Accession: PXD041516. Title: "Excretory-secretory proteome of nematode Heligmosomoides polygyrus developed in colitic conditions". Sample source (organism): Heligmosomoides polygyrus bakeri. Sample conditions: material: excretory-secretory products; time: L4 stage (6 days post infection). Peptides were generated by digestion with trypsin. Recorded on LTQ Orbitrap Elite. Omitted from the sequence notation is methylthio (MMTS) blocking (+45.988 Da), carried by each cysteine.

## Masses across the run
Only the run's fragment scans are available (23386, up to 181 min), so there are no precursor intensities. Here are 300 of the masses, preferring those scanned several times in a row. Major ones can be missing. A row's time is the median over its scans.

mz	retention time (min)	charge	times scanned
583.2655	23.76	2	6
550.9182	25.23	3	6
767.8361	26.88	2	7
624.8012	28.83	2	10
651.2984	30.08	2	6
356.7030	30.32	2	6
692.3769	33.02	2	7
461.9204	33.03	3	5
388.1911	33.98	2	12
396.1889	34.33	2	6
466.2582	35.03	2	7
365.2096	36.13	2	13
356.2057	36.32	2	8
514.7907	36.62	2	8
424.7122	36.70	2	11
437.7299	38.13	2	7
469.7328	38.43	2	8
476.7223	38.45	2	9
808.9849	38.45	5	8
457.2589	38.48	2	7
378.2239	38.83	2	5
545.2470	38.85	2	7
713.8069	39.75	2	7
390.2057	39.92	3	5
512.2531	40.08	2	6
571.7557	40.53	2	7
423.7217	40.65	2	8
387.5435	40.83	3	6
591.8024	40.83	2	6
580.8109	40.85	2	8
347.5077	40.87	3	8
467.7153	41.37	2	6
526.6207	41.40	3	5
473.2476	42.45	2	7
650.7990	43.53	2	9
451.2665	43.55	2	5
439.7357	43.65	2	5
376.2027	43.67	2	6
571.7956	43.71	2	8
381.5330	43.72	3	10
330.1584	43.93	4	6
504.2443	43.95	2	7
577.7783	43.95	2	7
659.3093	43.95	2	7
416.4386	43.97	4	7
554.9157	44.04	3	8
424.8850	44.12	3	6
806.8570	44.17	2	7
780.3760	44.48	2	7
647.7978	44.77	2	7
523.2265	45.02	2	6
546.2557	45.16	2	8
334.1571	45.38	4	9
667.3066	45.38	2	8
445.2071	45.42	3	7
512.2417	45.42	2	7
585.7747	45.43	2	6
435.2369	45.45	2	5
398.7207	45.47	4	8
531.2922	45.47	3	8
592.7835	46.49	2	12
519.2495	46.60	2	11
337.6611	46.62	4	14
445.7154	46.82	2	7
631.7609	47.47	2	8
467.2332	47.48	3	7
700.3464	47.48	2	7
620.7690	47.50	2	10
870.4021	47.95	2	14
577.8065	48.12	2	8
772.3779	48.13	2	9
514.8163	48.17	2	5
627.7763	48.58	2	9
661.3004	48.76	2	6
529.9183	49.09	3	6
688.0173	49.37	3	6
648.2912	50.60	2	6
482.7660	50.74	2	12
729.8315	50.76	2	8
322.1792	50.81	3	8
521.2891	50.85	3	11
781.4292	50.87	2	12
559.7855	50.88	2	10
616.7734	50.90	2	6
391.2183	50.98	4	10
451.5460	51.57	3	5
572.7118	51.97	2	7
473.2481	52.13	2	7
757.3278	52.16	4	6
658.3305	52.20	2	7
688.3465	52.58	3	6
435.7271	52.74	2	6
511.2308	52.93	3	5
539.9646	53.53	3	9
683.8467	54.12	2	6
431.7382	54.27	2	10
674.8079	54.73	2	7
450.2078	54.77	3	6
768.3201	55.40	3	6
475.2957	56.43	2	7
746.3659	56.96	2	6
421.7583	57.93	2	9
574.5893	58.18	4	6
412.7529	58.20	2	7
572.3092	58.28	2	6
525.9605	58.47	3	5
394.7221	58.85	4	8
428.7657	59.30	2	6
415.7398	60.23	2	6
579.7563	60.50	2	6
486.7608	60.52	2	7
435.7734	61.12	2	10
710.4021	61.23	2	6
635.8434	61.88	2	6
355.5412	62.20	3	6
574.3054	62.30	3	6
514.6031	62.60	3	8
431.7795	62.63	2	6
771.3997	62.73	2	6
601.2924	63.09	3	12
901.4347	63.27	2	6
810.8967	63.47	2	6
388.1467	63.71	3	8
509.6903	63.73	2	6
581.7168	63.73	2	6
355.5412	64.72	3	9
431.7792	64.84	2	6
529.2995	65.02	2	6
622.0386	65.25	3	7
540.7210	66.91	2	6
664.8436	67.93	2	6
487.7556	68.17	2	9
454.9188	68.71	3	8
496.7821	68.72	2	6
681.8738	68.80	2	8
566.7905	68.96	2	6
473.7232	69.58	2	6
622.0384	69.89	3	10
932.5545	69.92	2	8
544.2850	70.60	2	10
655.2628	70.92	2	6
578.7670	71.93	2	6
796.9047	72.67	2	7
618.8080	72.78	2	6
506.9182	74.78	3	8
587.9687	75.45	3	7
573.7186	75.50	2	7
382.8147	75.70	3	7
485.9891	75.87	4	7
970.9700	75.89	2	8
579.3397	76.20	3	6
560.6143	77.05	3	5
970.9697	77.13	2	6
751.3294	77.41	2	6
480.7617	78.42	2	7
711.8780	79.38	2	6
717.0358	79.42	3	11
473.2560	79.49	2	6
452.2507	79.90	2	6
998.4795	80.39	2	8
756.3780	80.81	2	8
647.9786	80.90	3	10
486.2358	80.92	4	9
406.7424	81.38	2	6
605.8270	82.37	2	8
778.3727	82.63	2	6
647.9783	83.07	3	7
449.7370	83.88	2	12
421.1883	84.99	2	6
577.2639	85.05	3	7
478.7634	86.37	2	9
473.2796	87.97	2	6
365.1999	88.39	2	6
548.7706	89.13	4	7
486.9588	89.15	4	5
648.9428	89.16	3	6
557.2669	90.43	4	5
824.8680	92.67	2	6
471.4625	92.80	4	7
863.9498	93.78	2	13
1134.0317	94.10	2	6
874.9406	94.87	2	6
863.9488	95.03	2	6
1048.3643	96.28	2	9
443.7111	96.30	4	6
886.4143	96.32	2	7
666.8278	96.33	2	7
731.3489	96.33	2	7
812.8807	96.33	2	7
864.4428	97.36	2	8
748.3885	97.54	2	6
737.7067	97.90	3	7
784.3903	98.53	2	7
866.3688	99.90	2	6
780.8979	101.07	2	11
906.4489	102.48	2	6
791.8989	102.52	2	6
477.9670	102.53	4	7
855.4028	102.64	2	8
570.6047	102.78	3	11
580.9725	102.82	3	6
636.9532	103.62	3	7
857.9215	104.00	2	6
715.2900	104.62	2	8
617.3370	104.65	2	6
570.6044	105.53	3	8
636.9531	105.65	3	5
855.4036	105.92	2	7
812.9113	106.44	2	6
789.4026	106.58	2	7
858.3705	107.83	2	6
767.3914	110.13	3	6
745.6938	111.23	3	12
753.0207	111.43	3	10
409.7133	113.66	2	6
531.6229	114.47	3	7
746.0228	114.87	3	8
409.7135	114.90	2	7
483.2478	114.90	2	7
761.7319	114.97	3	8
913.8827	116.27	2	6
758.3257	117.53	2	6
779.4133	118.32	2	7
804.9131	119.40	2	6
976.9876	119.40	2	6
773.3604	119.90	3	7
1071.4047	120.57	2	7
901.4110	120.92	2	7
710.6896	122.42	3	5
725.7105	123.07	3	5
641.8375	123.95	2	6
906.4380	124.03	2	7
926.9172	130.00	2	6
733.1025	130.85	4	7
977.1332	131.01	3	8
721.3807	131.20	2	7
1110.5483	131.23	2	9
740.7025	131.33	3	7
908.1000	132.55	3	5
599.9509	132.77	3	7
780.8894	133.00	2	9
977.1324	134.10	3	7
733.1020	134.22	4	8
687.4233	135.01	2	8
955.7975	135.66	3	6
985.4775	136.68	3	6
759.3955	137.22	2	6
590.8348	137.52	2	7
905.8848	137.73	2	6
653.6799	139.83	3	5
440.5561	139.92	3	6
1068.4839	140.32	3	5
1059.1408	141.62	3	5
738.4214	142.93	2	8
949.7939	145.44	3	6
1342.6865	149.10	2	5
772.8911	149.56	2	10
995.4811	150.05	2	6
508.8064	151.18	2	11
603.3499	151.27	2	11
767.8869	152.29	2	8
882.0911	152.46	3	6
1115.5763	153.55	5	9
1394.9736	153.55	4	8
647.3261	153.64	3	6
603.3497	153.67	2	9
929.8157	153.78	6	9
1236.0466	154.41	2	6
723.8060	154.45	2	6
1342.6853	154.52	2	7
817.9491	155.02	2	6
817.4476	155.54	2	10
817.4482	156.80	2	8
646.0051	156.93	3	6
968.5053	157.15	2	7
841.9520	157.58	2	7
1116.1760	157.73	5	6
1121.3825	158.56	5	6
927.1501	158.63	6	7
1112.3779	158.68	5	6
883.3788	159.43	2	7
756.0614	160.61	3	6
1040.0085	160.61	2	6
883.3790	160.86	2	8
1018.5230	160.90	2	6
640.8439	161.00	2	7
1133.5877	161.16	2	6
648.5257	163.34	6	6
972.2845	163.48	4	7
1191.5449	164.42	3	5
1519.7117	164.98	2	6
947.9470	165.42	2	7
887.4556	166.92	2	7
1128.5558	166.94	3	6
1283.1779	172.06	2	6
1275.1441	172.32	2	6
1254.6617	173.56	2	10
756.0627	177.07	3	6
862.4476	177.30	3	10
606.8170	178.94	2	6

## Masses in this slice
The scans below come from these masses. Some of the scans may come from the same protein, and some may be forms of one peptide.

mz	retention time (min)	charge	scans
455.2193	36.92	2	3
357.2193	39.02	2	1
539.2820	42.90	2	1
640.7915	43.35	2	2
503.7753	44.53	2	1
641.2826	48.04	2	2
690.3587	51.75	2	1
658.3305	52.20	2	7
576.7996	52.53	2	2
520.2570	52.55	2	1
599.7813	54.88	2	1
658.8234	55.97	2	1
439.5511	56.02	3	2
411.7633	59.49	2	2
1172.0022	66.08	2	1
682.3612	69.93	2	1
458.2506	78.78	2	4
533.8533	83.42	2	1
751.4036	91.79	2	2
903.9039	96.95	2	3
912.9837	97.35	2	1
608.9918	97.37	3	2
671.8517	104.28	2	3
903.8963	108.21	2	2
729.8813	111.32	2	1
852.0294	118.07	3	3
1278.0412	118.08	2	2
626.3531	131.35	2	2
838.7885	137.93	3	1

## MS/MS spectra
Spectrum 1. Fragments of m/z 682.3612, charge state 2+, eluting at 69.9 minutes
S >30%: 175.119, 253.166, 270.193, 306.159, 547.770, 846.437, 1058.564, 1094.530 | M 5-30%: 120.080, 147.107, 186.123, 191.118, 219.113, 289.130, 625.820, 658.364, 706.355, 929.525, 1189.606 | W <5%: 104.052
Fragment ions: y1 at 175.119, y2 at 306.159, y6 at 706.355, y9 at 1094.530, y9^2 at 547.770, y10^2 at 625.820, b2 at 270.193, b5 at 658.364, b8 at 929.525, b9 at 1058.564, b10 at 1189.606, y2-NH3 at 289.130, b2-NH3 at 253.166, M immonium at 104.052
Leading candidate: LRPYQSLAEMR [99%]
From: Sulfhydryl oxidase (HPBE_LOCUS15787, A0A183G339)

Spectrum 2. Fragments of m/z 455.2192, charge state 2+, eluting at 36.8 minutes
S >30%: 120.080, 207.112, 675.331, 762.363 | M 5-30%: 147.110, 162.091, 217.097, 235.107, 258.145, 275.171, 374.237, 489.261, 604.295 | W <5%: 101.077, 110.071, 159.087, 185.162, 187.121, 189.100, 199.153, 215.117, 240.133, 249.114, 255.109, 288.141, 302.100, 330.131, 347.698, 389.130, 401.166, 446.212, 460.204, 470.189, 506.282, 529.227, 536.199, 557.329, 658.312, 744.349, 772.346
Fragment ions: y1 at 147.110, y2 at 275.171, y3 at 374.237, y4 at 489.261, y5 at 604.295, y6 at 675.331, y7 at 762.363, b2 at 235.107, b5 at 536.199, y2-NH3 at 258.145, y7-H2O at 744.349, b2-H2O at 217.097, a2 at 207.112, parent-H2O^2 at 446.212, int(ADD) at 302.100, int(DDV) at 330.131, int(SADD) at 389.130, int(ADDV) at 401.166, F immonium at 120.080
Leading candidate: FSADDVQK [99%]
From: GLOBIN domain-containing protein (HPBE_LOCUS22110, A0A183GHQ6)

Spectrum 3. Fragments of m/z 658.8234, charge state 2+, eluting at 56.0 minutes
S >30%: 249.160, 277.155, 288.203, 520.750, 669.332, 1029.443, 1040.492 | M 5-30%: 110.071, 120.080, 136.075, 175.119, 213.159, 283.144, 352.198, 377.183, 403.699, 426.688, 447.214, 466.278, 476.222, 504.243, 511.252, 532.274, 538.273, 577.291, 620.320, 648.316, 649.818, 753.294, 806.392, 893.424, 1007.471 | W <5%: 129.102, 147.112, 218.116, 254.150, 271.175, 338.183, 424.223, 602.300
Fragment ions: y1 at 175.119, y2 at 288.203, y4 at 532.274, y5 at 669.332, y6 at 806.392, y6^2 at 403.699, y7 at 893.424, y7^2 at 447.214, y8 at 1040.492, y8^2 at 520.750, y9^2 at 577.291, b2 at 277.155, b3 at 424.223, b4 at 511.252, b5 at 648.316, b8 at 1029.443, y2-NH3 at 271.175, a2 at 249.160, a5 at 620.320, parent-H2O^2 at 649.818, H immonium at 110.071, F immonium at 120.080, Y immonium at 136.075
Leading candidate: YLFSHHQ(deam)DLR [98%]
From: GLOBIN domain-containing protein (HPBE_LOCUS22110, A0A183GHQ6)

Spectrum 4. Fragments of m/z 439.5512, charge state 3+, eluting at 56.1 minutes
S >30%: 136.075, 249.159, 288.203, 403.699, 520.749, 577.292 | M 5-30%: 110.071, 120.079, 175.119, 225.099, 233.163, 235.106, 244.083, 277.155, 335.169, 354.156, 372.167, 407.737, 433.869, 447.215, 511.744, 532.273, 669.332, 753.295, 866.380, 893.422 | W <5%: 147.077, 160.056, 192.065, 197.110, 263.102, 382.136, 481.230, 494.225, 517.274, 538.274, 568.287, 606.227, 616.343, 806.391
Same neutral mass as scan 3, in a different charge state and at about the same time. The peaks in common include that scan's y4, y5, y6, y6^2, y7, y7^2, y8^2 and y9^2.
Fragment ions: y1 at 175.119, y2 at 288.203, y4 at 532.273, y5 at 669.332, y5^2 at 335.169, y6 at 806.391, y6^2 at 403.699, y7 at 893.422, y7^2 at 447.215, y8^2 at 520.749, y9^2 at 577.292, b2 at 277.155, y8-H2O^2 at 511.744, y9-H2O^2 at 568.287, a2 at 249.159, int(SH) at 225.099, int(FS) at 235.106, int(FSH-H2O) at 354.156, int(FSH) at 372.167, int(HQ(deam)D) at 382.136, H immonium at 110.071, F immonium at 120.079, Y immonium at 136.075
Leading candidate: YLFSHHQ(deam)DLR [98%]
From: GLOBIN domain-containing protein (HPBE_LOCUS22110, A0A183GHQ6)

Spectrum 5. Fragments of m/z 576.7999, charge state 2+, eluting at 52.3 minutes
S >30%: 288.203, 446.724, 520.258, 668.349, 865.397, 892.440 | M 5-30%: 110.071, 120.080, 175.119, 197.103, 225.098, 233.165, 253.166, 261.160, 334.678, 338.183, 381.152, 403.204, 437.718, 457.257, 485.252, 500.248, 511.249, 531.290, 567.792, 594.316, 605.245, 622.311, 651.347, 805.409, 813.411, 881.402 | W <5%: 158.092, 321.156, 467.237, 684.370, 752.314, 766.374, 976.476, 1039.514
Relative to scan 3, this peptide measures about 164.05 Da lighter. Shared peaks include scan 3's y1 and y2. Shifted by that mass: scan 3's b8 to 865.397 (b7 here).
Fragment ions: y1 at 175.119, y2 at 288.203, y4 at 531.290, y5 at 668.349, y5^2 at 334.678, y6 at 805.409, y6^2 at 403.204, y7 at 892.440, y7^2 at 446.724, y8 at 1039.514, y8^2 at 520.258, b2 at 261.160, b4 at 485.252, b5 at 622.311, b7 at 865.397, y1-NH3 at 158.092, y7-H2O^2 at 437.718, y8-H2O^2 at 511.249, b4-H2O at 467.237, a2 at 233.165, a4 at 457.257, a5 at 594.316, parent-H2O^2 at 567.792, int(SH-CO) at 197.103, int(SH) at 225.098, int(HQD) at 381.152, H immonium at 110.071, F immonium at 120.080
Leading candidate: LFSHHQDLR [99%]
From: GLOBIN domain-containing protein (HPBE_LOCUS22110, A0A183GHQ6)

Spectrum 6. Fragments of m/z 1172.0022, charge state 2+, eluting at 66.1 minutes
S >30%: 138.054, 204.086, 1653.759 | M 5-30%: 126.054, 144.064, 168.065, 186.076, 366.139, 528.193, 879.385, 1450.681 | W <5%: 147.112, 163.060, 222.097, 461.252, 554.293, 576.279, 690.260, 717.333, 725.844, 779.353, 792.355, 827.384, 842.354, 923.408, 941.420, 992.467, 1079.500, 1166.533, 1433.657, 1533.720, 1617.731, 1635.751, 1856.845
Fragment ions: y1 at 147.112, y3 at 461.252, y4 at 576.279, y6 at 792.355, y7 at 879.385, y8 at 992.467, y9 at 1079.500, y10 at 1166.533, b6-H2O at 554.293, HexNAc fragment oxonium at 138.054, HexNAc fragment oxonium at 144.064, HexNAc-2H2O oxonium at 168.065, HexNAc-H2O oxonium at 186.076, HexNAc oxonium at 204.086, HexHexNAc oxonium at 366.139, Hex2HexNAc oxonium at 528.193, Y0^2 at 725.844, Y1^2 at 827.384, Y0 at 1450.681, Y1 at 1653.759, Y2 at 1856.845
Leading candidate: GLN(HexNAc2Hex3)SSISTDDWQK [90%]
From: Sulfhydryl oxidase (HPBE_LOCUS15787, A0A183G339)

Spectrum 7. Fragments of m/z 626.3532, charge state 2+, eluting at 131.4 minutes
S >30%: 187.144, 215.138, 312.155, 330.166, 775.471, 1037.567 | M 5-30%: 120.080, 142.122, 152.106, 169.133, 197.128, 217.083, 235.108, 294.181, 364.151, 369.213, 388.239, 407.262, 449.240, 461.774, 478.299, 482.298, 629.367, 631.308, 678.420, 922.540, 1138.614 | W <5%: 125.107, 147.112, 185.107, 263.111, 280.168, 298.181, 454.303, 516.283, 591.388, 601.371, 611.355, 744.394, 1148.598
Fragment ions: y1 at 147.112, y2 at 294.181, y3 at 407.262, y4 at 478.299, y5 at 591.388, y6 at 678.420, y7 at 775.471, y7^2 at 388.239, y8 at 922.540, y8^2 at 461.774, y9 at 1037.567, y10 at 1138.614, b2 at 215.138, b3 at 330.166, b2-H2O at 197.128, b3-H2O at 312.155, a2 at 187.144, int(TD) at 217.083, int(TDF) at 364.151, int(PSIA) at 369.213, int(PSIAI) at 482.298, int(PSIAIF) at 629.367, F immonium at 120.080
Leading candidate: LTDFPSIAIFK [99%]
From: Sulfhydryl oxidase (HPBE_LOCUS15787, A0A183G339)

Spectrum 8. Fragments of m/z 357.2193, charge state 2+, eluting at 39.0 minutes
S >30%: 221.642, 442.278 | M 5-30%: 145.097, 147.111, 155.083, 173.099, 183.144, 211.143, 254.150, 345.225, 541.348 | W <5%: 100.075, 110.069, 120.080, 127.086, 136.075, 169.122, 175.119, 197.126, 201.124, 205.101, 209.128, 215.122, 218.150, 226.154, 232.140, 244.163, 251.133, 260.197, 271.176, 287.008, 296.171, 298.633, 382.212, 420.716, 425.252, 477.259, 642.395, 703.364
Fragment ions: y1 at 175.119, y2 at 232.140, y3 at 345.225, y4 at 442.278, y4^2 at 221.642, y5 at 541.348, y5^2 at 271.176, y6 at 642.395, y4-NH3 at 425.252, b2-H2O at 155.083, b3-H2O at 254.150, a2 at 145.097, a3 at 244.163, int(TV) at 201.124, int(PL) at 211.143
Leading candidate: ATVPLGR [99%]
From: a variant or close relative of GLOBIN domain-containing protein (HPBE_LOCUS22110, A0A183GHQ6)

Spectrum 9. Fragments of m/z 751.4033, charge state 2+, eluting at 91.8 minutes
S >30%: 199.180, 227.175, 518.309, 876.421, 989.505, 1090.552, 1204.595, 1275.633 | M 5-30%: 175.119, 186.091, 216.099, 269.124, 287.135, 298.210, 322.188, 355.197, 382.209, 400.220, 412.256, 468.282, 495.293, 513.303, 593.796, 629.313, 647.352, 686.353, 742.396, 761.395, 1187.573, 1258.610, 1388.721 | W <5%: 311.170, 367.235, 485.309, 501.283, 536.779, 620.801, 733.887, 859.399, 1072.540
Fragment ions: y1 at 175.119, y2 at 322.188, y4 at 518.309, y5 at 647.352, y6 at 761.395, y7 at 876.421, y8 at 989.505, y9 at 1090.552, y10 at 1204.595, y11 at 1275.633, y12 at 1388.721, b2 at 227.175, b3 at 298.210, b4 at 412.256, b5 at 513.303, y4-NH3 at 501.283, y7-NH3 at 859.399, y9-H2O at 1072.540, y9-H2O^2 at 536.779, y10-NH3 at 1187.573, y10-H2O^2 at 593.796, y11-NH3 at 1258.610, y11-H2O^2 at 629.313, y12-NH3^2 at 686.353, b5-H2O at 495.293, a2 at 199.180, a5 at 485.309, parent-H2O^2 at 742.396, int(NT) at 216.099, int(ANT-H2O) at 269.124, int(ANT) at 287.135, int(LANT) at 400.220
Leading candidate: ILANTIDNEPVFR [99%]
From: GLOBIN domain-containing protein (HPBE_LOCUS22110, A0A183GHQ6)

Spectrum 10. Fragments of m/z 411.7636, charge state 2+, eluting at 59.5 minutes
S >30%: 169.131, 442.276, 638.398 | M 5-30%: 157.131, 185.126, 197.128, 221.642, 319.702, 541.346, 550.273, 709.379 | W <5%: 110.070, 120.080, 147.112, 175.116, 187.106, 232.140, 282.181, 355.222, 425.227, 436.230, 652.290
Fragment ions: y1 at 175.116, y2 at 232.140, y4 at 442.276, y4^2 at 221.642, y5 at 541.346, y6 at 638.398, y6^2 at 319.702, y7^2 at 355.222, b2 at 185.126, b3 at 282.181, a2 at 157.131, int(PV) at 197.128
Leading candidate: LAPVPLGR [99%]
From: GLOBIN domain-containing protein (HPBE_LOCUS22110, A0A183GHQ6)

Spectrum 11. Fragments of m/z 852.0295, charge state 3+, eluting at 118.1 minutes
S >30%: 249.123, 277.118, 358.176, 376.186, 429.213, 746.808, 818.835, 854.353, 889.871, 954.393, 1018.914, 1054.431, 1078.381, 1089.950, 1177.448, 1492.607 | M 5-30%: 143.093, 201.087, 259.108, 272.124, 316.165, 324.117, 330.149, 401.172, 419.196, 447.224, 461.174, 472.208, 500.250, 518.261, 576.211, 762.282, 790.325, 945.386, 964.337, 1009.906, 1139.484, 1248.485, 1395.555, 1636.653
Fragment ions: y2 at 324.117, y3 at 461.174, y5 at 762.282, y7 at 964.337, y8 at 1078.381, y9 at 1177.448, y10 at 1248.485, y11 at 1395.555, y12 at 1492.607, y12^2 at 746.808, y13^2 at 790.325, y14 at 1636.653, y14^2 at 818.835, y15^2 at 854.353, y16^2 at 889.871, y17^2 at 954.393, y18^2 at 1018.914, y19^2 at 1054.431, y20^2 at 1089.950, y21^2 at 1139.484, b2 at 277.118, b3 at 376.186, b4 at 447.224, b5 at 518.261, y17-H2O^2 at 945.386, y18-H2O^2 at 1009.906, b2-H2O at 259.108, b3-H2O at 358.176, b4-H2O at 429.213, b5-H2O at 500.250, a2 at 249.123, int(AE) at 201.087, int(AAE) at 272.124, int(PFA) at 316.165
Leading candidate: EFVAAEEAAGSPFAVNSDWDHCR [99%]
From: Sulfhydryl oxidase (HPBE_LOCUS15787, A0A183G339)

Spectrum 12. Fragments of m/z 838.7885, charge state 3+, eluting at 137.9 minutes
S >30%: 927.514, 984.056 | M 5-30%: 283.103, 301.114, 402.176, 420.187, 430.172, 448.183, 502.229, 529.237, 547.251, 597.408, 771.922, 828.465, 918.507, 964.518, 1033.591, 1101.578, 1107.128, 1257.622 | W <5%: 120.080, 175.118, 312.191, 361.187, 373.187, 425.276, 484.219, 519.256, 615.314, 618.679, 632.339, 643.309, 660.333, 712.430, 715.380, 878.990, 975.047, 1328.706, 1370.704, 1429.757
Fragment ions: y1 at 175.118, y5 at 597.408, y6 at 712.430, y8 at 964.518, y9 at 1101.578, y11 at 1328.706, y12 at 1429.757, y12^2 at 715.380, y13^2 at 771.922, y14^2 at 828.465, y15^2 at 878.990, y16^2 at 927.514, y17^2 at 984.056, y18^2 at 1033.591, y19^2 at 1107.128, b3 at 301.114, b4 at 448.183, b5 at 547.251, b6 at 660.333, y16-H2O^2 at 918.507, y17-H2O^2 at 975.047, b3-H2O at 283.103, b4-H2O at 430.172, b5-H2O at 529.237, b6-NH3 at 643.309, a4 at 420.187, a5 at 519.256, a6 at 632.339, int(LPT) at 312.191, int(NFV) at 361.187, int(LPTI) at 425.276, F immonium at 120.080
Leading candidate: EGNFVLPTIITNLHHDDPVILR with an M+1 precursor [99%]
From: aldehyde dehydrogenase (NAD(+)) (A0A183GHQ9)

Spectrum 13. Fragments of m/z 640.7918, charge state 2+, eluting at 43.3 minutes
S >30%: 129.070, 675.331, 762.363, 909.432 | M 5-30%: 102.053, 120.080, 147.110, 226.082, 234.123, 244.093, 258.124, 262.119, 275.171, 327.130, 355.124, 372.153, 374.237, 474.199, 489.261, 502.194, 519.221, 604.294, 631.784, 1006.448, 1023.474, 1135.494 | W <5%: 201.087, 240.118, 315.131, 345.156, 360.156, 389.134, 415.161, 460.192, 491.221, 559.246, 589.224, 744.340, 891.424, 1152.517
Against scan 2, this peptide measures about 371.15 Da heavier. Shared peaks include scan 2's y1, y2, y3, y5, y6 and y7.
Fragment ions: y1 at 147.110, y2 at 275.171, y3 at 374.237, y5 at 604.294, y6 at 675.331, y7 at 762.363, y8 at 909.432, y9 at 1023.474, y10 at 1152.517, b4 at 372.153, b5 at 519.221, y8-H2O at 891.424, y9-NH3 at 1006.448, y10-NH3 at 1135.494, b4-NH3 at 355.124, b5-NH3 at 502.194, b6-NH3 at 589.224, a5 at 491.221, parent-H2O^2 at 631.784, int(AE) at 201.087, int(EN-H2O) at 226.082, int(NF-CO) at 234.123, int(EN) at 244.093, int(NF) at 262.119, int(AEN) at 315.131, E immonium at 102.053, F immonium at 120.080
Leading candidate: GAENFSADDVQK [99%]
From: GLOBIN domain-containing protein (HPBE_LOCUS22110, A0A183GHQ6)

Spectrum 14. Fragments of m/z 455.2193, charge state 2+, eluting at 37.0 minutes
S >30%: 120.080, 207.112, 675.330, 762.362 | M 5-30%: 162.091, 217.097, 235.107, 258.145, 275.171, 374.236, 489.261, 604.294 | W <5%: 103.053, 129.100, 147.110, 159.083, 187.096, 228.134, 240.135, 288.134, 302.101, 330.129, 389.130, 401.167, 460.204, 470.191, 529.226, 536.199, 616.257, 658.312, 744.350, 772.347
Same precursor as scan 2 and at about the same time. The peaks in common include that scan's b5, y1, y2, y3, y4, y5, y6 and y7.
Fragment ions: y1 at 147.110, y2 at 275.171, y3 at 374.236, y4 at 489.261, y5 at 604.294, y6 at 675.330, y7 at 762.362, b2 at 235.107, b5 at 536.199, y2-NH3 at 258.145, y6-NH3 at 658.312, y7-H2O at 744.350, b2-H2O at 217.097, b3-H2O at 288.134, a2 at 207.112, int(VQ) at 228.134, int(DDV) at 330.129, int(SADD) at 389.130, int(ADDV) at 401.167, F immonium at 120.080
Leading candidate: FSADDVQK [99%]
From: GLOBIN domain-containing protein (HPBE_LOCUS22110, A0A183GHQ6)

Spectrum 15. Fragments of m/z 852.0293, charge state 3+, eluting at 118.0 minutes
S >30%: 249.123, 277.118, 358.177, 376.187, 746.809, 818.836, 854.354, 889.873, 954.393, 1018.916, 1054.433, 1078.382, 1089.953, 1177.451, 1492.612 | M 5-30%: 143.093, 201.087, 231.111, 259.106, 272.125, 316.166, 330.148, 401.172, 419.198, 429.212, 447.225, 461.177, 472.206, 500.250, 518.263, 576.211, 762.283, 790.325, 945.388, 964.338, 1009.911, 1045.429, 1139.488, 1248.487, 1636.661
The same precursor as scan 11 and at about the same time. Shared peaks include that scan's y14^2, y15^2, y16^2, y17^2, y18^2, y19^2, y20^2 and y21^2.
Fragment ions: y3 at 461.177, y5 at 762.283, y7 at 964.338, y8 at 1078.382, y9 at 1177.451, y10 at 1248.487, y12 at 1492.612, y12^2 at 746.809, y13^2 at 790.325, y14 at 1636.661, y14^2 at 818.836, y15^2 at 854.354, y16^2 at 889.873, y17^2 at 954.393, y18^2 at 1018.916, y19^2 at 1054.433, y20^2 at 1089.953, y21^2 at 1139.488, b2 at 277.118, b3 at 376.187, b4 at 447.225, b5 at 518.263, y17-H2O^2 at 945.388, y18-H2O^2 at 1009.911, y19-H2O^2 at 1045.429, b2-H2O at 259.106, b3-H2O at 358.177, b4-H2O at 429.212, b5-H2O at 500.250, a2 at 249.123, int(AE) at 201.087, int(AAE) at 272.125, int(PFA) at 316.166
Leading candidate: EFVAAEEAAGSPFAVNSDWDHCR [99%]
From: Sulfhydryl oxidase (HPBE_LOCUS15787, A0A183G339)

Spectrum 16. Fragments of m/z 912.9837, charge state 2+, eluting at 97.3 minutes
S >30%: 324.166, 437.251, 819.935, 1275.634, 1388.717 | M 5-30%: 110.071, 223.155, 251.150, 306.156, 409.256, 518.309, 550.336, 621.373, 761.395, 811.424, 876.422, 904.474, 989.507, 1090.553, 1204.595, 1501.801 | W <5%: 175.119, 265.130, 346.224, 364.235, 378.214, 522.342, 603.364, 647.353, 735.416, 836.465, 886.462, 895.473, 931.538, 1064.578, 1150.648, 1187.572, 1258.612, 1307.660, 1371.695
Against scan 9, the neutral mass is about 323.16 Da heavier. Shared peaks include scan 9's y5, y6, y7, y8, y9, y10, y11 and y12. Shifted by that mass: that scan's b2 to 550.336 (b5 here), b3 to 621.373 (b6 here), b4 to 735.416 (b7 here), b5 to 836.465 (b8 here).
Fragment ions: y1 at 175.119, y4 at 518.309, y5 at 647.353, y6 at 761.395, y7 at 876.422, y8 at 989.507, y9 at 1090.553, y10 at 1204.595, y11 at 1275.634, y12 at 1388.717, y13 at 1501.801, y14^2 at 819.935, b3 at 324.166, b4 at 437.251, b5 at 550.336, b6 at 621.373, b7 at 735.416, b8 at 836.465, b10 at 1064.578, b12 at 1307.660, y10-NH3 at 1187.572, y11-NH3 at 1258.612, y12-NH3 at 1371.695, y14-NH3^2 at 811.424, b3-H2O at 306.156, b6-H2O at 603.364, b9-H2O at 931.538, a4 at 409.256, a5 at 522.342, parent-NH3^2 at 904.474, int(HI-CO) at 223.155, int(HI) at 251.150, int(HIL) at 364.235, H immonium at 110.071
Leading candidate: SVHILANTIDNEPVFR [99%]
From: GLOBIN domain-containing protein (HPBE_LOCUS22110, A0A183GHQ6)

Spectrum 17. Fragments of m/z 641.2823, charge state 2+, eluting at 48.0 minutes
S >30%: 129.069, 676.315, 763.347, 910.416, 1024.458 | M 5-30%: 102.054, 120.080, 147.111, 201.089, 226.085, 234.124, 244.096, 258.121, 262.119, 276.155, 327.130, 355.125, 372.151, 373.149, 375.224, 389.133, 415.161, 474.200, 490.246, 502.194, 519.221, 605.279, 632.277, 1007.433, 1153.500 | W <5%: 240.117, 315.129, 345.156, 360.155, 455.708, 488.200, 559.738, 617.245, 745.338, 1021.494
Against scan 13, the neutral mass is about 0.98 Da heavier. The peaks in common include that scan's b4, b5 and y1. Shifted by that mass: that scan's y2 to 276.155, y3 to 375.224, y5 to 605.279, y6 to 676.315, y7 to 763.347.
Fragment ions: y1 at 147.111, y2 at 276.155, y3 at 375.224, y4 at 490.246, y5 at 605.279, y6 at 676.315, y7 at 763.347, y8 at 910.416, y8^2 at 455.708, y9 at 1024.458, y10 at 1153.500, b4 at 372.151, b5 at 519.221, y7-H2O at 745.338, y9-NH3 at 1007.433, b4-NH3 at 355.125, b5-NH3 at 502.194, parent-H2O^2 at 632.277, int(AE) at 201.089, int(NF-CO) at 234.124, int(NF) at 262.119, int(AEN) at 315.129, int(SADD) at 389.133, E immonium at 102.054, F immonium at 120.080
Leading candidate: GAENFSADDVQ(deam)K [99%]
From: GLOBIN domain-containing protein (HPBE_LOCUS22110, A0A183GHQ6)

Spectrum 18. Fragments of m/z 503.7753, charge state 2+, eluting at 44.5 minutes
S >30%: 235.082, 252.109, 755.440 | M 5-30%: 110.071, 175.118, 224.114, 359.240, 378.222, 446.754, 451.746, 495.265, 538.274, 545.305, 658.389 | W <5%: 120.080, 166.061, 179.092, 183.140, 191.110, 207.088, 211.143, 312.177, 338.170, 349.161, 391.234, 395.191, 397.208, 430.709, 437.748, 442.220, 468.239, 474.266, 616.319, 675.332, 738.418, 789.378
Fragment ions: y1 at 175.118, y3 at 359.240, y4 at 474.266, y5 at 545.305, y6 at 658.389, y7 at 755.440, y7^2 at 378.222, y8^2 at 446.754, b2 at 252.109, b3 at 349.161, y7-NH3 at 738.418, y8-H2O^2 at 437.748, b2-NH3 at 235.082, a2 at 224.114, parent-NH3^2 at 495.265, int(PL) at 211.143, int(PLAD) at 397.208, H immonium at 110.071
Leading candidate: NHPLADALR [99%]
From: Sulfhydryl oxidase (HPBE_LOCUS15787, A0A183G339)

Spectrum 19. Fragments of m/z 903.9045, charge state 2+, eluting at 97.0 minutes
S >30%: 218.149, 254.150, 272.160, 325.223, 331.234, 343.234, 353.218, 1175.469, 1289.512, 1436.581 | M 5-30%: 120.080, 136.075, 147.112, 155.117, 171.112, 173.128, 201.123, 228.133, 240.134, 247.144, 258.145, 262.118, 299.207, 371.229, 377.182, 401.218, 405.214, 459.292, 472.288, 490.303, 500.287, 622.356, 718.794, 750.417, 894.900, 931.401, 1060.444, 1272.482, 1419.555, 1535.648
Fragment ions: y1 at 147.112, y2 at 218.149, y3 at 331.234, y4 at 459.292, y5 at 622.356, y6 at 750.417, b2 at 171.112, b3 at 272.160, y2-NH3 at 201.123, b3-H2O at 254.150, parent-H2O^2 at 894.900, int(YQL) at 405.214, F immonium at 120.080, Y immonium at 136.075
Leading candidate: LGTMFNDECQYQLAK [90%]
From: a variant or close relative of GLOBIN domain-containing protein (HPBE_LOCUS22110, A0A183GHQ6)

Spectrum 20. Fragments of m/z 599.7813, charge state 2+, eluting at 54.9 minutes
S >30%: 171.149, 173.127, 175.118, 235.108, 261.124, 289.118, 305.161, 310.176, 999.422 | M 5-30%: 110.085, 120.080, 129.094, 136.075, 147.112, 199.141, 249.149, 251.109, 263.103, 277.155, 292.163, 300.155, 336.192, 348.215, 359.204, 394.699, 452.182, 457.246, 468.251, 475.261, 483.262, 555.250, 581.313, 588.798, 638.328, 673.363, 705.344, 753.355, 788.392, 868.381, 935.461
Fragment ions: y1 at 175.118, y4 at 475.261, y5 at 638.328, y6 at 753.355, y7 at 868.381, y8 at 999.422, a2 at 171.149, Y immonium at 136.075
Leading candidate: VVMDDYSVNR with an M+1 precursor [99%]
From: Sulfhydryl oxidase (HPBE_LOCUS15787, A0A183G339)

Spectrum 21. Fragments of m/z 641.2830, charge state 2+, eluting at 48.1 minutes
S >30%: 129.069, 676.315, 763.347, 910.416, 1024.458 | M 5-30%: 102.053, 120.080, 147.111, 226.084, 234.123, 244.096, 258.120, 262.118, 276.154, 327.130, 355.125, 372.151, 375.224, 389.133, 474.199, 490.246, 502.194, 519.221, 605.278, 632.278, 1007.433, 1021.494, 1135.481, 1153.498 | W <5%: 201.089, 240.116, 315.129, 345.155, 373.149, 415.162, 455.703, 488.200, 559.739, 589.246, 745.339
Same precursor as scan 17 and at about the same time. Shared peaks include scan 17's y3, y4, y5, y6, y7, y8, y9 and y10.
Fragment ions: y1 at 147.111, y2 at 276.154, y3 at 375.224, y4 at 490.246, y5 at 605.278, y6 at 676.315, y7 at 763.347, y8 at 910.416, y9 at 1024.458, y10 at 1153.498, b4 at 372.151, b5 at 519.221, y7-H2O at 745.339, y9-NH3 at 1007.433, y10-H2O at 1135.481, b4-NH3 at 355.125, b5-NH3 at 502.194, parent-H2O^2 at 632.278, int(NF-CO) at 234.123, int(NF) at 262.118, int(AEN) at 315.129, int(SADD) at 389.133, E immonium at 102.053, F immonium at 120.080
Leading candidate: GAENFSADDVQ(deam)K [99%]
From: GLOBIN domain-containing protein (HPBE_LOCUS22110, A0A183GHQ6)

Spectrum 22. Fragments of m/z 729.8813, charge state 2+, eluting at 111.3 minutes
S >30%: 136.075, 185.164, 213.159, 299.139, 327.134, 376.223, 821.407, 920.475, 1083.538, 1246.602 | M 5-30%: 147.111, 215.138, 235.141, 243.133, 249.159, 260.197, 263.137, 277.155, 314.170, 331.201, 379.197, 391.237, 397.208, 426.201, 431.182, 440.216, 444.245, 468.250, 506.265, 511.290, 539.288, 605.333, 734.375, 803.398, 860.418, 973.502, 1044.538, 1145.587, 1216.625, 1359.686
Fragment ions: y1 at 147.111, y2 at 260.197, y3 at 391.237, y4 at 506.265, y5 at 605.333, y6 at 734.375, y7 at 821.407, y8 at 920.475, y9 at 1083.538, y10 at 1246.602, y11 at 1359.686, b2 at 213.159, b3 at 376.223, b4 at 539.288, y7-H2O at 803.398, a2 at 185.164, a4 at 511.290, int(LY-CO) at 249.159, int(YV) at 263.137, int(LY) at 277.155, int(YY-CO) at 299.139, int(YY) at 327.134, int(YYV) at 426.201, int(LYY) at 440.216, Y immonium at 136.075
Leading candidate: VLYYVSEVDMLK [99%]
From: Sulfhydryl oxidase (HPBE_LOCUS15787, A0A183G339)

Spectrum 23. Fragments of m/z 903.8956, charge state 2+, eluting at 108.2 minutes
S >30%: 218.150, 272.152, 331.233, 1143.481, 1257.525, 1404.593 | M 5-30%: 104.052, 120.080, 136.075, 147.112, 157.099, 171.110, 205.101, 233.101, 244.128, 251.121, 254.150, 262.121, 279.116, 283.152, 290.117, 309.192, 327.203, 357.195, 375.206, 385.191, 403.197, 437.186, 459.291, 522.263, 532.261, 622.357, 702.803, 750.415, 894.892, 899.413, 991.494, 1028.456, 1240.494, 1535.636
The same precursor as scan 19, but 11 min later. Shared peaks include scan 19's y1, y2, y3, y4, y5 and y6.
Fragment ions: y1 at 147.112, y2 at 218.150, y3 at 331.233, y4 at 459.291, y5 at 622.357, y6 at 750.415, y7 at 899.413, y8 at 1028.456, y9 at 1143.481, y10 at 1257.525, y11 at 1404.593, y11^2 at 702.803, y12 at 1535.636, b4 at 403.197, y10-NH3 at 1240.494, b3-H2O at 254.150, b4-H2O at 385.191, b5-H2O at 532.261, a4 at 375.206, parent-H2O^2 at 894.892, int(MF-CO) at 251.121, int(FN) at 262.121, int(MF) at 279.116, int(GTM) at 290.117, int(GTMF) at 437.186, M immonium at 104.052, F immonium at 120.080, Y immonium at 136.075
Leading candidate: LGTMFNDECQYQLAK [99%]
From: a variant or close relative of GLOBIN domain-containing protein (HPBE_LOCUS22110, A0A183GHQ6)

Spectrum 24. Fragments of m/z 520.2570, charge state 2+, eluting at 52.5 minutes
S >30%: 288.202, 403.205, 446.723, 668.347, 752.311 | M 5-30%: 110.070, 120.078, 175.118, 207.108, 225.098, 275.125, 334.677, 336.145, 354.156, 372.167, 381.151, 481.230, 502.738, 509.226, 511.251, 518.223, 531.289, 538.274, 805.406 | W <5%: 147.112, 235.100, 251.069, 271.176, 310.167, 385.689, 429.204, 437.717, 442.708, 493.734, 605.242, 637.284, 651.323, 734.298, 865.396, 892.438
Compared with scan 5, this peptide measures about 113.09 Da lighter. Recurring here: that scan's y2, y4, y5, y5^2, y6, y6^2, y7 and y7^2. Moved by the same mass: that scan's b4 to 372.167 (b3 here), b5 to 509.226 (b4 here), b7 to 752.311 (b6 here).
Fragment ions: y1 at 175.118, y2 at 288.202, y4 at 531.289, y5 at 668.347, y5^2 at 334.677, y6 at 805.406, y6^2 at 403.205, y7 at 892.438, y7^2 at 446.723, b3 at 372.167, b4 at 509.226, b5 at 637.284, b6 at 752.311, b7 at 865.396, y2-NH3 at 271.176, y5-NH3 at 651.323, y7-H2O^2 at 437.717, b3-H2O at 354.156, b6-H2O at 734.298, a4 at 481.230, parent-H2O^2 at 511.251, int(SH) at 225.098, int(HH) at 275.125, int(HQD) at 381.151, H immonium at 110.070
Leading candidate: FSHHQDLR [99%]
From: GLOBIN domain-containing protein (HPBE_LOCUS22110, A0A183GHQ6)

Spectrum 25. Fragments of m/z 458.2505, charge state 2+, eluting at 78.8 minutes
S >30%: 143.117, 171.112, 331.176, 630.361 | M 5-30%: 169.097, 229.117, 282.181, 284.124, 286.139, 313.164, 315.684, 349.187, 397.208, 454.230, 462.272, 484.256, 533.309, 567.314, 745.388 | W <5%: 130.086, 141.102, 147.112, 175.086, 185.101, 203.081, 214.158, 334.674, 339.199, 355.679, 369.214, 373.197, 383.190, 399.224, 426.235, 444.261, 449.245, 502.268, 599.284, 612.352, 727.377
Fragment ions: y1 at 147.112, y4 at 533.309, y5 at 630.361, y5^2 at 315.684, y6 at 745.388, y6^2 at 373.197, b2 at 171.112, b3 at 286.139, b4 at 383.190, y1-NH3 at 130.086, y5-H2O at 612.352, y6-H2O at 727.377, a2 at 143.117, parent-H2O^2 at 449.245, int(LD) at 229.117, int(PSLW) at 484.256
Leading candidate: GLDPSLWK [95%]
From: GLOBIN domain-containing protein (HPBE_LOCUS22110, A0A183GHQ6)

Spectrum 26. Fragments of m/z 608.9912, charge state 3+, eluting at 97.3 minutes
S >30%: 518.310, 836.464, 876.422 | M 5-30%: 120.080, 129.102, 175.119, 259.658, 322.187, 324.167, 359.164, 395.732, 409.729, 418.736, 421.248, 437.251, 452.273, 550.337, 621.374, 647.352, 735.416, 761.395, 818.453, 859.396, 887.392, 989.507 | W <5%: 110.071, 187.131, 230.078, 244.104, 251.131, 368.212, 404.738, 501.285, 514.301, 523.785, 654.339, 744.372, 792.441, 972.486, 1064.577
Same neutral mass as scan 16, in a different charge state and at about the same time. Recurring here: scan 16's b8, b10, y1, y4, y5, y6, y7 and y8.
Fragment ions: y1 at 175.119, y2 at 322.187, y4 at 518.310, y4^2 at 259.658, y5 at 647.352, y6 at 761.395, y7 at 876.422, y8 at 989.507, b3 at 324.167, b4 at 437.251, b5 at 550.337, b6 at 621.374, b7 at 735.416, b7^2 at 368.212, b8 at 836.464, b8^2 at 418.736, b10 at 1064.577, b12^2 at 654.339, y4-NH3 at 501.285, y6-NH3 at 744.372, y7-NH3 at 859.396, y8-NH3 at 972.486, b8-H2O at 818.453, b8-H2O^2 at 409.729, b10-H2O^2 at 523.785, int(DN) at 230.078, H immonium at 110.071, F immonium at 120.080
Leading candidate: SVHILANTIDNEPVFR [99%]
From: GLOBIN domain-containing protein (HPBE_LOCUS22110, A0A183GHQ6)

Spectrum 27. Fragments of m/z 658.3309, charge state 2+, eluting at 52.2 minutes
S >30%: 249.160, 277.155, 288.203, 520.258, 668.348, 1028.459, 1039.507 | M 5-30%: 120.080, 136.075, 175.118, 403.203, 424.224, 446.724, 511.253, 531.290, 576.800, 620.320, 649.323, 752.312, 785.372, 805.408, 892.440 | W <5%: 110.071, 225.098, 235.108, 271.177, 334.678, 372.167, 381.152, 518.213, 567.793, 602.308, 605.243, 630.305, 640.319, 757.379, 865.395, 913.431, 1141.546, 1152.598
Against scan 4, the neutral mass is about 0.98 Da lighter. The peaks in common include that scan's b2, y1 and y2. Moved by the same mass, divided by the ion's charge: scan 4's y4 to 531.290, y5 to 668.348, y5^2 to 334.678, y6 to 805.408, y6^2 to 403.203.
Fragment ions: y1 at 175.118, y2 at 288.203, y4 at 531.290, y5 at 668.348, y5^2 at 334.678, y6 at 805.408, y6^2 at 403.203, y7 at 892.440, y7^2 at 446.724, y8 at 1039.507, y8^2 at 520.258, y9 at 1152.598, y9^2 at 576.800, b2 at 277.155, b3 at 424.224, b4 at 511.253, b6 at 785.372, b7 at 913.431, b8 at 1028.459, b9 at 1141.546, y2-NH3 at 271.177, y9-H2O^2 at 567.793, b5-H2O at 630.305, a2 at 249.160, a6 at 757.379, parent-H2O^2 at 649.323, int(SH) at 225.098, int(FS) at 235.108, int(FSH) at 372.167, int(HQD) at 381.152, int(HHQD) at 518.213, H immonium at 110.071, F immonium at 120.080, Y immonium at 136.075
Leading candidate: YLFSHHQDLR [99%]
From: GLOBIN domain-containing protein (HPBE_LOCUS22110, A0A183GHQ6)

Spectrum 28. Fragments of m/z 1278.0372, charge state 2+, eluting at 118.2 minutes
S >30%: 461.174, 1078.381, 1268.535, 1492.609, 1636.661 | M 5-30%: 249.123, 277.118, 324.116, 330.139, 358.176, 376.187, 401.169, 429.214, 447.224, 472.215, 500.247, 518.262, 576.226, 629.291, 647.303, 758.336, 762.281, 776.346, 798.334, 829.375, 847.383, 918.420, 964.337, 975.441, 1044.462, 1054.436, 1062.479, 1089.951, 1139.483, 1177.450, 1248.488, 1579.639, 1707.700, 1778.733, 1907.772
Fragment ions: y2 at 324.116, y3 at 461.174, y5 at 762.281, y7 at 964.337, y8 at 1078.381, y9 at 1177.450, y10 at 1248.488, y12 at 1492.609, y13 at 1579.639, y14 at 1636.661, y15 at 1707.700, y16 at 1778.733, y17 at 1907.772, y19^2 at 1054.436, y20^2 at 1089.951, y21^2 at 1139.483, b2 at 277.118, b3 at 376.187, b4 at 447.224, b5 at 518.262, b6 at 647.303, b7 at 776.346, b8 at 847.383, b9 at 918.420, b10 at 975.441, b11 at 1062.479, b3-H2O at 358.176, b4-H2O at 429.214, b5-H2O at 500.247, b6-H2O at 629.291, b7-H2O at 758.336, b8-H2O at 829.375, b11-H2O at 1044.462, a2 at 249.123, parent-H2O^2 at 1268.535, int(AAEE) at 401.169
Leading candidate: EFVAAEEAAGSPFAVNSDWDHCR with an M+1 precursor [99%]
From: Sulfhydryl oxidase (HPBE_LOCUS15787, A0A183G339)

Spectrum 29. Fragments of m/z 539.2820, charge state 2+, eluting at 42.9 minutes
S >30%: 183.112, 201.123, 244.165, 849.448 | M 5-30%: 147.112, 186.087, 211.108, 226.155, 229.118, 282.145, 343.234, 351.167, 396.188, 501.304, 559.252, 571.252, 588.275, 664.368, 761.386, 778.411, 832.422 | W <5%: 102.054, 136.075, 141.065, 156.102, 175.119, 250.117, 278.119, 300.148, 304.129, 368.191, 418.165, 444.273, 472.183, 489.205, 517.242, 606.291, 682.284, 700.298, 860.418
Fragment ions: y1 at 147.112, y2 at 244.165, y3 at 343.234, y5 at 501.304, y6 at 664.368, y7 at 778.411, y8 at 849.448, b2 at 229.118, y2-H2O at 226.155, y7-NH3 at 761.386, y8-NH3 at 832.422, b2-H2O at 211.108, b3-H2O at 282.145, b4-H2O at 396.188, b5-H2O at 559.252, a1 at 102.054, a2 at 201.123, int(AN) at 186.087, Y immonium at 136.075
Leading candidate: EVANYGTVPK [99%]
From: Sulfhydryl oxidase (HPBE_LOCUS15787, A0A183G339)

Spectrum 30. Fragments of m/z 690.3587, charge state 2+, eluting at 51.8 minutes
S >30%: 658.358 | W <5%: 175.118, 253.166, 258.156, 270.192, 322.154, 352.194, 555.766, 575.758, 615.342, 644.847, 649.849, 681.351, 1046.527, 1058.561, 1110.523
Compared with scan 1, the neutral mass is about 15.99 Da heavier. Shared peaks include scan 1's b2, b9 and y1. Shifted by that mass, divided by the ion's charge: that scan's y2 to 322.154, y9 to 1110.523, y9^2 to 555.766.
Fragment ions: y1 at 175.118, y2 at 322.154, y9 at 1110.523, y9^2 at 555.766, b2 at 270.192, b9 at 1058.561, y2-CH4SO at 258.156, y9-CH4SO at 1046.527, b2-NH3 at 253.166, parent-CH4SO^2 at 658.358, parent-H2O^2 at 681.351
Leading candidate: LRPYQSLAEM(ox)R [90%]
From: Sulfhydryl oxidase (HPBE_LOCUS15787, A0A183G339)

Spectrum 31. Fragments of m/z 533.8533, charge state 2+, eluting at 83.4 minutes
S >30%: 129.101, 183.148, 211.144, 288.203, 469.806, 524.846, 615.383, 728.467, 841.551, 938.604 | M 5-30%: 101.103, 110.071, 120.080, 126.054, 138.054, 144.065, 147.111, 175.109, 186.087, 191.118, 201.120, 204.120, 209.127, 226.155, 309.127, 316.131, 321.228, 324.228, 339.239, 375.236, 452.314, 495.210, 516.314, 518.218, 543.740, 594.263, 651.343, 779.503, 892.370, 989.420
Fragment ions: y2 at 288.203, y4 at 516.314, y5 at 615.383, y6 at 728.467, y7 at 841.551, y8 at 938.604, y8^2 at 469.806, b2 at 226.155, b3 at 339.239, b7 at 779.503, b2-NH3 at 209.127, b3-H2O at 321.228, parent-H2O^2 at 524.846, int(PI-CO) at 183.148, int(PI) at 211.144, int(PIL) at 324.228
Leading candidate: KPILVVELR [99%]
From: Sulfhydryl oxidase (HPBE_LOCUS15787, A0A183G339)

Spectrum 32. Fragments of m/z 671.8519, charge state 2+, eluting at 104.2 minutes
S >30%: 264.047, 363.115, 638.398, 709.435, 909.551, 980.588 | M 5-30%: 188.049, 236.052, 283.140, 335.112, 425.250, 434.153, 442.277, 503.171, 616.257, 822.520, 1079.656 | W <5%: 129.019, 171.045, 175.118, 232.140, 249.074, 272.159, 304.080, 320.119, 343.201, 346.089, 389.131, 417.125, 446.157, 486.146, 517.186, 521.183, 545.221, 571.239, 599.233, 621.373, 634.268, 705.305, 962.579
Against scan 10, the neutral mass is about 520.18 Da heavier. The peaks in common include scan 10's y1, y2, y4 and y6. Moved by the same mass: that scan's b2 to 705.305 (b7 here).
Fragment ions: y1 at 175.118, y2 at 232.140, y4 at 442.277, y6 at 638.398, y7 at 709.435, y8 at 822.520, y9 at 909.551, y10 at 980.588, y11 at 1079.656, b2 at 264.047, b3 at 363.115, b4 at 434.153, b5 at 521.183, b6 at 634.268, b7 at 705.305, y4-NH3 at 425.250, y6-NH3 at 621.373, y10-H2O at 962.579, b3-NH3 at 346.089, b4-NH3 at 417.125, b5-H2O at 503.171, b6-H2O at 616.257, a2 at 236.052, int(CV) at 249.074, int(ASL) at 272.159
Leading candidate: NCVASLAPVPLGR [99%]
From: GLOBIN domain-containing protein (HPBE_LOCUS22110, A0A183GHQ6)

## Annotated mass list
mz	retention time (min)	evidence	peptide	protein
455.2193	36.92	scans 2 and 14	FSADDVQK	GLOBIN domain-containing protein (A0A183GHQ6)
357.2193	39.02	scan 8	ATVPLGR	a variant or close relative of GLOBIN domain-containing protein (A0A183GHQ6)
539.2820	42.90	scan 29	EVANYGTVPK	Sulfhydryl oxidase (A0A183G339)
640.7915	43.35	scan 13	GAENFSADDVQK	GLOBIN domain-containing protein (A0A183GHQ6)
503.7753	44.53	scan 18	NHPLADALR	Sulfhydryl oxidase (A0A183G339)
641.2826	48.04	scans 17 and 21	GAENFSADDVQ(deam)K	GLOBIN domain-containing protein (A0A183GHQ6)
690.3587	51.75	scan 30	LRPYQSLAEM(ox)R	Sulfhydryl oxidase (A0A183G339)
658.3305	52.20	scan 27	YLFSHHQDLR	GLOBIN domain-containing protein (A0A183GHQ6)
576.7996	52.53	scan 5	LFSHHQDLR	GLOBIN domain-containing protein (A0A183GHQ6)
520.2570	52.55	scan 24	FSHHQDLR	GLOBIN domain-containing protein (A0A183GHQ6)
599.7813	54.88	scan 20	VVMDDYSVNR with an M+1 precursor	Sulfhydryl oxidase (A0A183G339)
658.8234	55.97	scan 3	YLFSHHQ(deam)DLR	GLOBIN domain-containing protein (A0A183GHQ6)
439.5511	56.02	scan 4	YLFSHHQ(deam)DLR	GLOBIN domain-containing protein (A0A183GHQ6)
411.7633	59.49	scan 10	LAPVPLGR	GLOBIN domain-containing protein (A0A183GHQ6)
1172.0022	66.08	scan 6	GLN(HexNAc2Hex3)SSISTDDWQK	Sulfhydryl oxidase (A0A183G339)
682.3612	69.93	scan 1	LRPYQSLAEMR	Sulfhydryl oxidase (A0A183G339)
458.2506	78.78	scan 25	GLDPSLWK	GLOBIN domain-containing protein (A0A183GHQ6)
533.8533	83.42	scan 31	KPILVVELR	Sulfhydryl oxidase (A0A183G339)
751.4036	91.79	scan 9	ILANTIDNEPVFR	GLOBIN domain-containing protein (A0A183GHQ6)
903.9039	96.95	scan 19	LGTMFNDECQYQLAK	a variant or close relative of GLOBIN domain-containing protein (A0A183GHQ6)
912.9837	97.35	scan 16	SVHILANTIDNEPVFR	GLOBIN domain-containing protein (A0A183GHQ6)
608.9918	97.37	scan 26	SVHILANTIDNEPVFR	GLOBIN domain-containing protein (A0A183GHQ6)
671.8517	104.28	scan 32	NCVASLAPVPLGR	GLOBIN domain-containing protein (A0A183GHQ6)
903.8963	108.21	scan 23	LGTMFNDECQYQLAK	a variant or close relative of GLOBIN domain-containing protein (A0A183GHQ6)
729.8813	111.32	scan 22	VLYYVSEVDMLK	Sulfhydryl oxidase (A0A183G339)
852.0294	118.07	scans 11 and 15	EFVAAEEAAGSPFAVNSDWDHCR	Sulfhydryl oxidase (A0A183G339)
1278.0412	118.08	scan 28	EFVAAEEAAGSPFAVNSDWDHCR with an M+1 precursor	Sulfhydryl oxidase (A0A183G339)
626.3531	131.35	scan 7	LTDFPSIAIFK	Sulfhydryl oxidase (A0A183G339)
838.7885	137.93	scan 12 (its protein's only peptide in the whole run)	EGNFVLPTIITNLHHDDPVILR with an M+1 precursor	aldehyde dehydrogenase (NAD(+)) (A0A183GHQ9) (rests on one peptide)

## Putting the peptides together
- Scans 1, 6, 7, 11, 15, 18, 20, 22, 28, 29, 30 and 31: 9 peptides of Sulfhydryl oxidase (HPBE_LOCUS15787, A0A183G339). These scans cover residues 16-25, 136-146, 152-161, 226-245, 250-258, 301-312 and 386-421 of its 497 residues.
- Scans 2, 3, 4, 5, 8, 9, 10, 13, 14, 16, 17, 19, 21, 23, 24, 25, 26, 27 and 32: 12 peptides of GLOBIN domain-containing protein (HPBE_LOCUS22110, A0A183GHQ6) or of its close relatives.